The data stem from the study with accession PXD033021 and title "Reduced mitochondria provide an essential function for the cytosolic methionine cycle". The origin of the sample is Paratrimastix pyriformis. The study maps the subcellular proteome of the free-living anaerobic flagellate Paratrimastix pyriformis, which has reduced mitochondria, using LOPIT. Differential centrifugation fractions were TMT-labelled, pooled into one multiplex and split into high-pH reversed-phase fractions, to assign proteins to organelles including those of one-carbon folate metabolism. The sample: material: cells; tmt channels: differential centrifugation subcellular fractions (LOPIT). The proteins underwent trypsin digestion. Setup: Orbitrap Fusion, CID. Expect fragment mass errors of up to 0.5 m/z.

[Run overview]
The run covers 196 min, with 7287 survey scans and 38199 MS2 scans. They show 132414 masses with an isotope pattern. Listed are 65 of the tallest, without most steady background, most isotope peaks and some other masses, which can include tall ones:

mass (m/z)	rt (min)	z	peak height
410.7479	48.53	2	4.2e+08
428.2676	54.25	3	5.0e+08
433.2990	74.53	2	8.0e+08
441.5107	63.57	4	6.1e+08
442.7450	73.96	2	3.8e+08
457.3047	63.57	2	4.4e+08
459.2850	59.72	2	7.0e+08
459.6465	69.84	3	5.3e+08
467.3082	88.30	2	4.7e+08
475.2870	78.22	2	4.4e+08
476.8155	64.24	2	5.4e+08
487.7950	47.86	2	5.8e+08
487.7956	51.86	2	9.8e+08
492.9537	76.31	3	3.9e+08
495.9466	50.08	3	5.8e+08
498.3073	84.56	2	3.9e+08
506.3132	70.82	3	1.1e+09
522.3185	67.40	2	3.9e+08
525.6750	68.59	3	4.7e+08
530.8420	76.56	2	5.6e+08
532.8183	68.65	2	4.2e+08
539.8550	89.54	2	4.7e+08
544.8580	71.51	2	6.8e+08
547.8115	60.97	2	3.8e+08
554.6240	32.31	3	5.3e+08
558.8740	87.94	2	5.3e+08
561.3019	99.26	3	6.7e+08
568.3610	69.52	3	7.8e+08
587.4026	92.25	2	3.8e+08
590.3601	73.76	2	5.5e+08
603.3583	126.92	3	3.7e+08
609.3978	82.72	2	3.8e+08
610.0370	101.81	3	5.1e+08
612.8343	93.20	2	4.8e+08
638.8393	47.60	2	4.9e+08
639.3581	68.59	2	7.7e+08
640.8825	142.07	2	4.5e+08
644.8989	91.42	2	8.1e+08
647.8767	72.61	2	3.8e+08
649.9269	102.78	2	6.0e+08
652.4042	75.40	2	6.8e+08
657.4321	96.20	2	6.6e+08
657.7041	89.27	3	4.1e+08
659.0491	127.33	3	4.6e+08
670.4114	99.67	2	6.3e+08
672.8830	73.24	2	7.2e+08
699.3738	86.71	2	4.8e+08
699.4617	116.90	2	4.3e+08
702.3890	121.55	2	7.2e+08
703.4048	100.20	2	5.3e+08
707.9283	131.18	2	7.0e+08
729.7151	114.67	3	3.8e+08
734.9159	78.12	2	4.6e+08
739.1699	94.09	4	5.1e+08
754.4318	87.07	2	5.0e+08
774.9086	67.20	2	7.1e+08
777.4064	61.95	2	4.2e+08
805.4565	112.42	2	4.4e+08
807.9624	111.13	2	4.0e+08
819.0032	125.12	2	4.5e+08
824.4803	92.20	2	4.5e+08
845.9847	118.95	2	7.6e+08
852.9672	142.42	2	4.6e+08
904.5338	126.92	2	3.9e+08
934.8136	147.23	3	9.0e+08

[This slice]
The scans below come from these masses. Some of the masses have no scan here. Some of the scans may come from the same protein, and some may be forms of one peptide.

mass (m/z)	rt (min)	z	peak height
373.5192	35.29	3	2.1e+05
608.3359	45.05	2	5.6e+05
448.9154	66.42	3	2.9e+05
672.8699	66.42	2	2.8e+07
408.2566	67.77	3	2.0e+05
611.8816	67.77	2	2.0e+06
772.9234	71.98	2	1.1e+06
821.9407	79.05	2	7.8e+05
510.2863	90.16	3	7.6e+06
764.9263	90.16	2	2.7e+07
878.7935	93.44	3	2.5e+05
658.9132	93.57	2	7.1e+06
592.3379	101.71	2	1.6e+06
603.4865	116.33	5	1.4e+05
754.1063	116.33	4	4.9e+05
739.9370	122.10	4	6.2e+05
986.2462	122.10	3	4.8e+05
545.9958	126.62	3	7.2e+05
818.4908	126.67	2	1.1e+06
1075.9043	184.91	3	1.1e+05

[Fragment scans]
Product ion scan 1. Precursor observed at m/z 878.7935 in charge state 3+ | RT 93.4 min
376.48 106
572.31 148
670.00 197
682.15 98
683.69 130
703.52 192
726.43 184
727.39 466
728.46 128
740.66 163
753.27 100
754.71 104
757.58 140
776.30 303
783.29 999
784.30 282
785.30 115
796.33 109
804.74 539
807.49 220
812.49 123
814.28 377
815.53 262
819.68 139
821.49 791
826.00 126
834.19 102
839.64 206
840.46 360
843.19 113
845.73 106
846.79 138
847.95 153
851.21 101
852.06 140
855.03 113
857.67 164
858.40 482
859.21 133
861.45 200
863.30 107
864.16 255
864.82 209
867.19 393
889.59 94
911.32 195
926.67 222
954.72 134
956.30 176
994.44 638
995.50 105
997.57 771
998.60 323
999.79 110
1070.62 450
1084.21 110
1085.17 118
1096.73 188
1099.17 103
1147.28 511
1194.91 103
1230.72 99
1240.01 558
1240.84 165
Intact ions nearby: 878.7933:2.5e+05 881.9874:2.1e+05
Peak identities: 727.39: y4, 814.28: y5, 956.30: y7, 819.68: y16^2, 855.03: y17^2, 997.57: b8, 683.69: b12^2, 740.66: b14^2, 776.30: b15^2, 804.74: b16^2, 911.32: b19^2, 954.72: b20^2, 796.33: y5-18, 728.46: y4 isotope, 998.60: b8 isotope
Putative IDs:
1. (+229.16)-QLALEAAAPAAEGGAGAAASGM(+15.99)M(+15.99)K(+229.16) (0.90)
Protein: V-type proton ATPase subunit D 1 (PAPYR_7189, A0ABQ8UDL9)

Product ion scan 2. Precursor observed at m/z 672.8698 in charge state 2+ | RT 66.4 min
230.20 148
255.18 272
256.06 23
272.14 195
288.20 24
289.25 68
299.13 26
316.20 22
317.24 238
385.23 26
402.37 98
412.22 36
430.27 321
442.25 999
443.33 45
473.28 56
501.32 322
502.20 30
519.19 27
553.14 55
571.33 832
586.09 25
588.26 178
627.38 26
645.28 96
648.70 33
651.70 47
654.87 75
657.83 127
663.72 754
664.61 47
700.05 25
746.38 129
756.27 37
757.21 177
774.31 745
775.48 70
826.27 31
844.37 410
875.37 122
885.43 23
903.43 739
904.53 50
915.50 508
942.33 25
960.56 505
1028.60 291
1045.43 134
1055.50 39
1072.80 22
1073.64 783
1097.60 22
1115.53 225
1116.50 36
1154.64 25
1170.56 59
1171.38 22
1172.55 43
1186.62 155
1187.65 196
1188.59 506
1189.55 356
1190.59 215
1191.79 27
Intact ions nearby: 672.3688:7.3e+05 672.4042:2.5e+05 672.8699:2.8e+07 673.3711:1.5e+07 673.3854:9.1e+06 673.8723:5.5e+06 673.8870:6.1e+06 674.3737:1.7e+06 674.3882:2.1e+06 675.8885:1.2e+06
Peak identities: 272.14: y2, 385.23: y3, 442.25: y4, 571.33: y5, 757.21: y7, 844.37: y8, 915.50: y9, 1028.60: y10, 317.24: b1, 430.27: b2, 501.32: b3, 588.26: b4, 645.28: b5, 774.31: b6, 903.43: b7, 960.56: b8, 1073.64: b9, 1170.56: b10, 255.18: y2-17, 412.22: b2-18, 627.38: b5-18, 885.43: b7-18, 1055.50: b9-18, 289.25: a1, 402.37: a2, 473.28: a3, 746.38: a6, 663.72: parent-18^2, 443.33: y4 isotope, 502.20: b3 isotope, 775.48: b6 isotope, 904.53: b7 isotope, 1171.38: b10 isotope
Putative IDs:
1. (+229.16)-SLASGEEGIPR (0.99)
Protein: Uncharacterized protein (PAPYR_4716, A0ABQ8UPZ4)

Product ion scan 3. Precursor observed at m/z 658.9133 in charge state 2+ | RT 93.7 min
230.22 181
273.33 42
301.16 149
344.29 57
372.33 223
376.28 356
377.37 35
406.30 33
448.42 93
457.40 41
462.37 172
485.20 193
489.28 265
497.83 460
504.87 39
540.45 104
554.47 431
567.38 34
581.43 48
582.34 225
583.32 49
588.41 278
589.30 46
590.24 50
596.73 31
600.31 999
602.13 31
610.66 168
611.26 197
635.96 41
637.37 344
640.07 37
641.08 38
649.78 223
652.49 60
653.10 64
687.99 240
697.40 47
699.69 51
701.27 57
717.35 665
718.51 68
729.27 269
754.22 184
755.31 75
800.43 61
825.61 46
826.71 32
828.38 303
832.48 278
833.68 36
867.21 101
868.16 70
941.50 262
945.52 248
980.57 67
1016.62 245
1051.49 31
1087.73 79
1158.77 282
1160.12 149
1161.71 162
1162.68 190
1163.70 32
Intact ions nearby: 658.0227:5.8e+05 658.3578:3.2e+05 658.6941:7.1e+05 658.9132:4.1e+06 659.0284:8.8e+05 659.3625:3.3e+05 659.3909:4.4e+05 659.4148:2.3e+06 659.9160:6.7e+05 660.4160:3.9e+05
Peak identities: 376.28: y1, 489.28: y2, 588.41: y3, 717.35: y4, 832.48: y5, 945.52: y6, 1016.62: y7, 301.16: b1, 372.33: b2, 485.20: b3, 600.31: b4, 729.27: b5, 828.38: b6, 941.50: b7, 582.34: b4-18, 344.29: a2, 457.40: a3, 800.43: a6, 649.78: parent-18^2, 377.37: y1 isotope, 589.30: y3 isotope, 718.51: y4 isotope, 833.68: y5 isotope
Putative IDs:
1. (+229.16)-AALDEVIK(+229.16) (0.99)
Protein: V-type proton ATPase subunit D 1 (PAPYR_7189, A0ABQ8UDL9)

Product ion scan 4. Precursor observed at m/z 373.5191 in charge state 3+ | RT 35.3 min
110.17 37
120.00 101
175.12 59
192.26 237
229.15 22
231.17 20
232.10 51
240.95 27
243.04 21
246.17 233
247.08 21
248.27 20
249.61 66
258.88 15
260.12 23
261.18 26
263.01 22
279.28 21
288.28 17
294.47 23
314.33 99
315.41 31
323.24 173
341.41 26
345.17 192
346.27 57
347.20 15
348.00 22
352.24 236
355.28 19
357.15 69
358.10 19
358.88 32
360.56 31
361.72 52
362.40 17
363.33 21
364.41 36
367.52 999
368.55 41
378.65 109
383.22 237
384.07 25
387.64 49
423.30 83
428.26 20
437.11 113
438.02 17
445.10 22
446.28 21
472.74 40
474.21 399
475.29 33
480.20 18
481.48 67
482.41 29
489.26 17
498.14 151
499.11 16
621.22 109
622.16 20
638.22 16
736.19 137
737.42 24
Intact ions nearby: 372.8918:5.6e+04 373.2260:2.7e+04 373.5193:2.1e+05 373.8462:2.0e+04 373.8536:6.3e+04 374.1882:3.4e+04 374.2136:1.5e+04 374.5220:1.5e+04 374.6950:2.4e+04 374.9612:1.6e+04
Peak identities: 175.12: y1, 246.17: y2, 383.22: y3, 192.26: y3^2, 498.14: y4, 249.61: y4^2, 323.24: y5^2, 387.64: y6^2, 345.17: b1, 474.21: b2, 621.22: b3, 736.19: b4, 437.11: b5^2, 472.74: b6^2, 229.15: y2-17, 314.33: y5-18^2, 378.65: y6-18^2, 367.52: parent-18^3, 110.17: immonium H, 120.00: immonium F, 384.07: y3 isotope, 475.29: b2 isotope, 499.11: y4 isotope, 622.16: b3 isotope
Putative IDs:
1. (+229.16)-DEFDHAR (0.99)
Protein: Uncharacterized protein (PAPYR_5486, A0ABQ8UMM6)

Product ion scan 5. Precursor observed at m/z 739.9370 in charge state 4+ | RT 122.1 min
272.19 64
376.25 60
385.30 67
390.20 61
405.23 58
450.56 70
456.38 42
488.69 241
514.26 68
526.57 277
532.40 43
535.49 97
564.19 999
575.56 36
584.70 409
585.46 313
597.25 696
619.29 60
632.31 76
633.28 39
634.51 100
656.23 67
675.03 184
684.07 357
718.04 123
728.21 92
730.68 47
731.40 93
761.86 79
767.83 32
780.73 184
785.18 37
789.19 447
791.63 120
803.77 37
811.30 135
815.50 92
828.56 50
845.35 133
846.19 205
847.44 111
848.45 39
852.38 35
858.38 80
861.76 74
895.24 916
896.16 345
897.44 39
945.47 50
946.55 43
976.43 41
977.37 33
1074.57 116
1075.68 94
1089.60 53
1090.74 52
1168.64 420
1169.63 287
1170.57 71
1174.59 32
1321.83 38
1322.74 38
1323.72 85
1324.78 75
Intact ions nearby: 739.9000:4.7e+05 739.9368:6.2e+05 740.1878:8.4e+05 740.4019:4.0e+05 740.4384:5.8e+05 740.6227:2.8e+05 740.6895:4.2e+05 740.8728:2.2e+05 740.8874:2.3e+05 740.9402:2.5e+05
Peak identities: 272.19: y2, 385.30: y3, 514.26: y4, 828.56: y8, 1168.64: y11, 634.51: y12^2, 535.49: b7^2, 684.07: b10^2, 789.19: b12^2, 845.35: b13^2, 895.24: b14^2, 1169.63: y11 isotope
Putative IDs:
1. (+229.16)-K(+229.16)PATAAAPSLPLLVPDQTAAAELPR (0.99)
Protein: Uncharacterized protein (PAPYR_5486, A0ABQ8UMM6)

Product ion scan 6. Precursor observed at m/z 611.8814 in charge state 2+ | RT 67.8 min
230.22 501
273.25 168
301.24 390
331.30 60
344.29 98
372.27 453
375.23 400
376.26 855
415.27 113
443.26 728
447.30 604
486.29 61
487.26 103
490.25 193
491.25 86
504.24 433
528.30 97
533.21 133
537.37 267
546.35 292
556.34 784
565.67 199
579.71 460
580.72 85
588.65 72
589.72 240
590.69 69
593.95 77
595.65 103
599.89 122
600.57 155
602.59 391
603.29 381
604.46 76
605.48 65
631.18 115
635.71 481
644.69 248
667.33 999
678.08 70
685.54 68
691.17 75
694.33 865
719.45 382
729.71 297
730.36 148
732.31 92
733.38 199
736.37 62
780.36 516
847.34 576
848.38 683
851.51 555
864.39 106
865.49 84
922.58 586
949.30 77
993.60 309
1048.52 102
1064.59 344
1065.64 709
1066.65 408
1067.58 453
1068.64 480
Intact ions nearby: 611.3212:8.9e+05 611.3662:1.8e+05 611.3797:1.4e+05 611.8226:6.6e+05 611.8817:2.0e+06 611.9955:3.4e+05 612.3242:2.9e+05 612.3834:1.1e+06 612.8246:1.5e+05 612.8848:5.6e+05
Peak identities: 376.26: y1, 504.24: y2, 667.33: y3, 780.36: y4, 851.51: y5, 922.58: y6, 301.24: b1, 372.27: b2, 443.26: b3, 556.34: b4, 719.45: b5, 847.34: b6, 486.29: y2-18, 487.26: y2-17, 273.25: a1, 344.29: a2, 415.27: a3, 602.59: parent-18^2
Putative IDs:
1. (+229.16)-AAALYQK(+229.16) (0.99)
Protein: Lebercilin domain-containing protein (PAPYR_10270, A0ABQ8UAK1)

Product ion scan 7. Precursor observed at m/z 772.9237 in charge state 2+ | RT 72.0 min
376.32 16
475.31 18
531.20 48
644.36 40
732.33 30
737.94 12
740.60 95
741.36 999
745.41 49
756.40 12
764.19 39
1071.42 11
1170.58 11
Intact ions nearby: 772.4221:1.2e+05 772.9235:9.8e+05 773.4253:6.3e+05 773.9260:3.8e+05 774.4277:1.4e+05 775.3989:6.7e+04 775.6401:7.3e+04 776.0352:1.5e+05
Peak identities: 376.32: y1, 475.31: y2, 764.19: parent-18^2
Putative IDs:
1. (+229.16)-TASFSM(+15.99)AEVK(+229.16) (0.60)
Protein: V-type proton ATPase subunit D 1 (PAPYR_7189, A0ABQ8UDL9), if the peptide is right

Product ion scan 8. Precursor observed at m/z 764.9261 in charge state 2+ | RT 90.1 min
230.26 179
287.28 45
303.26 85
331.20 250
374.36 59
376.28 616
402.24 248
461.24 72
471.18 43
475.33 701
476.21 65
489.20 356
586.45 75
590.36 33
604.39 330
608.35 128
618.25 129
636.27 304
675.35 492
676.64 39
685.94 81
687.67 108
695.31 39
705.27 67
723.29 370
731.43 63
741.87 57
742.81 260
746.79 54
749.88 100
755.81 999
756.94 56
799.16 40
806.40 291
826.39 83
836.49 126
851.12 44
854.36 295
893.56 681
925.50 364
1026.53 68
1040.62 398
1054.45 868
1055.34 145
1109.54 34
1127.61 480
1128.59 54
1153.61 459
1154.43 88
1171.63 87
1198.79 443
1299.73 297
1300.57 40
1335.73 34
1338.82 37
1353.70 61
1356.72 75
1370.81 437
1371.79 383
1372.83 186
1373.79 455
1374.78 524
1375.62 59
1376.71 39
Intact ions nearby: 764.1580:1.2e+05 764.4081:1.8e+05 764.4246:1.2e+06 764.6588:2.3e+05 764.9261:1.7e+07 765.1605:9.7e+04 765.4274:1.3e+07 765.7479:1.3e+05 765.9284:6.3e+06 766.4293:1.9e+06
Peak identities: 376.28: y1, 475.33: y2, 604.39: y3, 675.35: y4, 806.40: y5, 893.56: y6, 1040.62: y7, 1127.61: y8, 1198.79: y9, 331.20: b1, 402.24: b2, 489.20: b3, 636.27: b4, 723.29: b5, 854.36: b6, 925.50: b7, 1054.45: b8, 1153.61: b9, 586.45: y3-18, 1109.54: y8-18, 471.18: b3-18, 618.25: b4-18, 705.27: b5-18, 836.49: b6-18, 303.26: a1, 374.36: a2, 461.24: a3, 608.35: a4, 695.31: a5, 826.39: a6, 1026.53: a8, 755.81: parent-18^2, 476.21: y2 isotope, 1055.34: b8 isotope, 1128.59: y8 isotope, 1154.43: b9 isotope
Putative IDs:
1. (+229.16)-TASFSMAEVK(+229.16) (0.99)
Protein: V-type proton ATPase subunit D 1 (PAPYR_7189, A0ABQ8UDL9)

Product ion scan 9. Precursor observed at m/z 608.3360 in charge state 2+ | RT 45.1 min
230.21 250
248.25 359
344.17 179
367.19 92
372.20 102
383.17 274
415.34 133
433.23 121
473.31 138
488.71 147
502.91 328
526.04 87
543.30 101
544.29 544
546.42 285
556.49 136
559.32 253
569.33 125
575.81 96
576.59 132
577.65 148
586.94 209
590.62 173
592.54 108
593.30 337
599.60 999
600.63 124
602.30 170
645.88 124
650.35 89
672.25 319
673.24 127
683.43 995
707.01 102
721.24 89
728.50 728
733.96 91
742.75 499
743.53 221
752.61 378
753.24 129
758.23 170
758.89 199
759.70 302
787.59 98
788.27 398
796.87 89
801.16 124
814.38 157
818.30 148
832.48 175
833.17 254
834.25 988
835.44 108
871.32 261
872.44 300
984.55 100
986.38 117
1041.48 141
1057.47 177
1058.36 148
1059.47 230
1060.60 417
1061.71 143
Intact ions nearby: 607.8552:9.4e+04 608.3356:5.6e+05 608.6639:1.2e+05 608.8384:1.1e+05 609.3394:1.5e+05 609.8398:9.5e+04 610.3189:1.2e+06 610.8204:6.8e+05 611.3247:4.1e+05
Peak identities: 473.31: y5, 544.29: y6, 872.44: y9, 344.17: b1, 415.34: b2, 543.30: b3, 672.25: b4, 814.38: b6, 871.32: b7, 984.55: b8, 1041.48: b9, 599.60: parent-18^2
Putative IDs:
1. (+229.16)-NAQEAAGLGR (0.99)
Protein: V-type proton ATPase subunit D 1 (PAPYR_7189, A0ABQ8UDL9)

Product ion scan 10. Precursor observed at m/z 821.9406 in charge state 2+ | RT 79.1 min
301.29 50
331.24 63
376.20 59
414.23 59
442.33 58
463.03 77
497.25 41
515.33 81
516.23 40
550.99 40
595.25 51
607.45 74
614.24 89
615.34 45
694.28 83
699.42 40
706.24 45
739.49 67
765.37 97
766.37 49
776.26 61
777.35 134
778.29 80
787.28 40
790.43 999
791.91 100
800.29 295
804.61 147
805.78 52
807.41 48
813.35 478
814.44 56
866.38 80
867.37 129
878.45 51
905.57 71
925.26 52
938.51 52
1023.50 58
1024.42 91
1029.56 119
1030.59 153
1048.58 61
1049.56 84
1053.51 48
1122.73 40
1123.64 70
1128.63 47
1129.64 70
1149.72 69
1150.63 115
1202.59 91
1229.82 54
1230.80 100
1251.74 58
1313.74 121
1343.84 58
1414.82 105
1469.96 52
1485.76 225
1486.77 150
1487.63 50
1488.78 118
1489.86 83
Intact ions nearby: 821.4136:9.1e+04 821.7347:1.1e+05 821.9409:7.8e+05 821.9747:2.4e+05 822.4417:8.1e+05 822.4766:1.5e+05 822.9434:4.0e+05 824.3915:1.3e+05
Peak identities: 1048.58: y10, 1149.72: y11, 331.24: b1, 595.25: b3, 739.49: b5, 867.37: b6, 1023.50: b8, 1122.73: b9, 376.20: y3-17, 1030.59: y10-18, 813.35: parent-18^2
Putative IDs:
1. (+229.16)-TYTGSQGVVQFAR (0.99)
Protein: Uncharacterized protein (PAPYR_8756, A0ABQ8U9X7)

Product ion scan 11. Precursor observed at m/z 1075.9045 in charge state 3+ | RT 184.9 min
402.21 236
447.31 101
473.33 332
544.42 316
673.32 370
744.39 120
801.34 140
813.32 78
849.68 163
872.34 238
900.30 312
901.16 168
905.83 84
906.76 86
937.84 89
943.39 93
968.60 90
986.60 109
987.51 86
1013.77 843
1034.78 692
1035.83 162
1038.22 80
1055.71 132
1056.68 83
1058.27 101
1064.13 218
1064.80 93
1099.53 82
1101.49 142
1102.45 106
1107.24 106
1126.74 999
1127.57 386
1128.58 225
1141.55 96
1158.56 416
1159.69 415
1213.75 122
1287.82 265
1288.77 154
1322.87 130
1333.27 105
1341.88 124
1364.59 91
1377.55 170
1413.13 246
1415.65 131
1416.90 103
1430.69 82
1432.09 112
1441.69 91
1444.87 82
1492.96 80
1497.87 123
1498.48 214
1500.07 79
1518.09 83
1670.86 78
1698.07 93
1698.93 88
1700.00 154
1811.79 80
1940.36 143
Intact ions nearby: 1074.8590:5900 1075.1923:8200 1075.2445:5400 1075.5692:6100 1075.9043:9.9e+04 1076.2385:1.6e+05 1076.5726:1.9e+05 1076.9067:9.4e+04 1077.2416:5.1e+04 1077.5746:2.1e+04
Relative to scan 9, this peptide measures about 2010.03 Da heavier. Recurring here: scan 9's y5, y6 and y9.
Peak identities: 402.21: y4, 473.33: y5, 544.42: y6, 872.34: y9, 986.60: y10, 1101.49: y11, 1158.56: y12, 1287.82: y13, 1415.65: y14, 1107.24: y21^2, 744.39: b5, 900.30: b7, 1013.77: b8, 1126.74: b9, 1322.87: b11, 1698.07: b14, 849.68: b14^2, 905.83: b15^2, 1034.78: b17^2, 1341.88: b23^2, 1377.55: b24^2, 1413.13: b25^2, 1497.87: b27^2, 1141.55: y12-17, 673.32: y7 or b4, 801.34: y8 or b6, 901.16: b7 isotope, 987.51: y10 isotope, 1102.45: y11 isotope, 1127.57: b9 isotope, 1288.77: y13 isotope, 1698.93: b14 isotope
Putative IDs:
1. (+229.16)-SENIAGVLLPVFEVLQEGN(+0.98)NAQEAAGLGR (0.50)
2. (+229.16)-SENIAGVLLPVFEVLQEGNN(+0.98)AQEAAGLGR (0.45)
The doubt is over which residue is modified.
Protein: V-type proton ATPase subunit D 1 (PAPYR_7189, A0ABQ8UDL9)

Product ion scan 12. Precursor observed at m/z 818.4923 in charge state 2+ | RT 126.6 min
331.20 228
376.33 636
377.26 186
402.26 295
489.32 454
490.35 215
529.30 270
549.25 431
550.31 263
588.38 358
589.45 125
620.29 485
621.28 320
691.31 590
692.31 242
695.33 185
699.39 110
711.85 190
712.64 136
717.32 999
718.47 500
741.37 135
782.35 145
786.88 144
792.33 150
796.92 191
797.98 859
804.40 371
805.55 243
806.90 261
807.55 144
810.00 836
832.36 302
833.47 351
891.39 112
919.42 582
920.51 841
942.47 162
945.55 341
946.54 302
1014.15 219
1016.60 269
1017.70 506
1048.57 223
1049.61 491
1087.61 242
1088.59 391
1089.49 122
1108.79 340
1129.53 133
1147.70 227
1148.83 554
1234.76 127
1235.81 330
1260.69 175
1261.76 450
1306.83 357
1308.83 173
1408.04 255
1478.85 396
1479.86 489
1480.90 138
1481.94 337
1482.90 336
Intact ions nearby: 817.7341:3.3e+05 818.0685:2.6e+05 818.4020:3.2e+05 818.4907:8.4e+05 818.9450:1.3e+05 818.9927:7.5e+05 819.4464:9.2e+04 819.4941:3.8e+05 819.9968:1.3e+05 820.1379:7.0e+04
Against scan 3, this peptide measures about 319.16 Da heavier. The peaks in common include scan 3's y1, y2, y3, y4, y5, y6 and y7. Shifted by that mass: that scan's b1 to 620.29 (b4 here), b2 to 691.31 (b5 here), b3 to 804.40 (b6 here), b4 to 919.42 (b7 here), b5 to 1048.57 (b8 here).
Peak identities: 376.33: y1, 489.32: y2, 588.38: y3, 717.32: y4, 832.36: y5, 945.55: y6, 1016.60: y7, 1087.61: y8, 1234.76: y9, 331.20: b1, 402.26: b2, 549.25: b3, 620.29: b4, 691.31: b5, 804.40: b6, 919.42: b7, 1048.57: b8, 1147.70: b9, 1260.69: b10, 699.39: y4-18, 1129.53: b9-18, 377.26: y1 isotope, 589.45: y3 isotope, 692.31: b5 isotope, 718.47: y4 isotope, 805.55: b6 isotope
Putative IDs:
1. (+229.16)-TAFAALDEVIK(+229.16) (0.99)
Protein: V-type proton ATPase subunit D 1 (PAPYR_7189, A0ABQ8UDL9)

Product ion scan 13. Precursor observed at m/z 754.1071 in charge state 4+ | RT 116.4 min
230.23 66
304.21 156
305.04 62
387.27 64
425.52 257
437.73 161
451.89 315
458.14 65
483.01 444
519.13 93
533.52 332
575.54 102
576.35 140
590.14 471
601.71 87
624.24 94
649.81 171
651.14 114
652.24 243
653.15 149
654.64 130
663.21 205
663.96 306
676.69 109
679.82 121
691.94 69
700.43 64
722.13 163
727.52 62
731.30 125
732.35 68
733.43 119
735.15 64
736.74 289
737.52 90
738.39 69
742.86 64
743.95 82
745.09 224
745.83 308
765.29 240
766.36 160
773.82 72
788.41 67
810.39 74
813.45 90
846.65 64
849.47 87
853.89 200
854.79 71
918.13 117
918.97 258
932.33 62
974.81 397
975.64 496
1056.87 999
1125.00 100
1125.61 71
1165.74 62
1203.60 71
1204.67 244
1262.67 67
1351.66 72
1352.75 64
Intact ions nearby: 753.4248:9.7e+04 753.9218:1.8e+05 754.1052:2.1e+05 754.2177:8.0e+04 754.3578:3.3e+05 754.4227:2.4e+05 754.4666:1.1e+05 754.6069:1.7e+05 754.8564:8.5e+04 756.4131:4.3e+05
Peak identities: 727.52: y5, 745.83: y11^2, 810.39: y12^2, 853.89: y13^2, 974.81: y15^2, 1056.87: y16^2, 1125.00: y17^2, 458.14: b2, 652.24: b4, 765.29: b5, 451.89: b6^2, 533.52: b7^2, 590.14: b8^2, 654.64: b9^2, 304.21: y2-18
Putative IDs:
1. (+229.16)-VEGHIHYIESEMSEMEREEFFR (0.99)
Protein: V-type proton ATPase subunit D 1 (PAPYR_7189, A0ABQ8UDL9)

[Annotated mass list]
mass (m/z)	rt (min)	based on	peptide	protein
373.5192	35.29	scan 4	(+229.16)-DEFDHAR	Uncharacterized protein (A0ABQ8UMM6)
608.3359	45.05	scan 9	(+229.16)-NAQEAAGLGR	V-type proton ATPase subunit D 1 (A0ABQ8UDL9)
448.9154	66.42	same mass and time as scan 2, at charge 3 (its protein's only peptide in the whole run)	(+229.16)-SLASGEEGIPR	Uncharacterized protein (A0ABQ8UPZ4) (rests on one peptide)
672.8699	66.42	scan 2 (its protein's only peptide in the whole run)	(+229.16)-SLASGEEGIPR	Uncharacterized protein (A0ABQ8UPZ4) (rests on one peptide)
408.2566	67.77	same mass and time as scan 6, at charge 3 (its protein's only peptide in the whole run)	(+229.16)-AAALYQK(+229.16)	Lebercilin domain-containing protein (A0ABQ8UAK1) (rests on one peptide)
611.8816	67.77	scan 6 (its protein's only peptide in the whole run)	(+229.16)-AAALYQK(+229.16)	Lebercilin domain-containing protein (A0ABQ8UAK1) (rests on one peptide)
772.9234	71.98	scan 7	(+229.16)-TASFSM(+15.99)AEVK(+229.16) (uncertain)	V-type proton ATPase subunit D 1 (A0ABQ8UDL9), if the peptide is right
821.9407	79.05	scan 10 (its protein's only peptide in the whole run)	(+229.16)-TYTGSQGVVQFAR	Uncharacterized protein (A0ABQ8U9X7) (rests on one peptide)
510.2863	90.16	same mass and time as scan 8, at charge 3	(+229.16)-TASFSMAEVK(+229.16)	V-type proton ATPase subunit D 1 (A0ABQ8UDL9)
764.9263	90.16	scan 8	(+229.16)-TASFSMAEVK(+229.16)	V-type proton ATPase subunit D 1 (A0ABQ8UDL9)
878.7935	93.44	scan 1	(+229.16)-QLALEAAAPAAEGGAGAAASGM(+15.99)M(+15.99)K(+229.16)	V-type proton ATPase subunit D 1 (A0ABQ8UDL9)
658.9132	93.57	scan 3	(+229.16)-AALDEVIK(+229.16)	V-type proton ATPase subunit D 1 (A0ABQ8UDL9)
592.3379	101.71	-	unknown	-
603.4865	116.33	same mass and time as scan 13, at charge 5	(+229.16)-VEGHIHYIESEMSEMEREEFFR	V-type proton ATPase subunit D 1 (A0ABQ8UDL9)
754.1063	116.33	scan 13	(+229.16)-VEGHIHYIESEMSEMEREEFFR	V-type proton ATPase subunit D 1 (A0ABQ8UDL9)
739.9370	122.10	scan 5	(+229.16)-K(+229.16)PATAAAPSLPLLVPDQTAAAELPR	Uncharacterized protein (A0ABQ8UMM6)
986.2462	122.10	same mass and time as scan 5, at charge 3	(+229.16)-K(+229.16)PATAAAPSLPLLVPDQTAAAELPR	Uncharacterized protein (A0ABQ8UMM6)
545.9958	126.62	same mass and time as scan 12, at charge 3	(+229.16)-TAFAALDEVIK(+229.16)	V-type proton ATPase subunit D 1 (A0ABQ8UDL9)
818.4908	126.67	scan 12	(+229.16)-TAFAALDEVIK(+229.16)	V-type proton ATPase subunit D 1 (A0ABQ8UDL9)
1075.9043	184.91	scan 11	(+229.16)-SENIAGVLLPVFEVLQEGN(+0.98)NAQEAAGLGR (site uncertain)	V-type proton ATPase subunit D 1 (A0ABQ8UDL9)

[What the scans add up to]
- Scans 1, 3, 8, 9, 11, 12 and 13: 7 peptides of V-type proton ATPase subunit D 1 (PAPYR_7189, A0ABQ8UDL9). These scans cover residues 51-60, 86-114, 141-151, 168-189 and 211-234 of its 243 residues. Scan 7 may belong here too.
- Scans 4 and 5: 2 peptides of Uncharacterized protein (PAPYR_5486, A0ABQ8UMM6). These scans cover residues 46-70 and 106-112 of its 183 residues.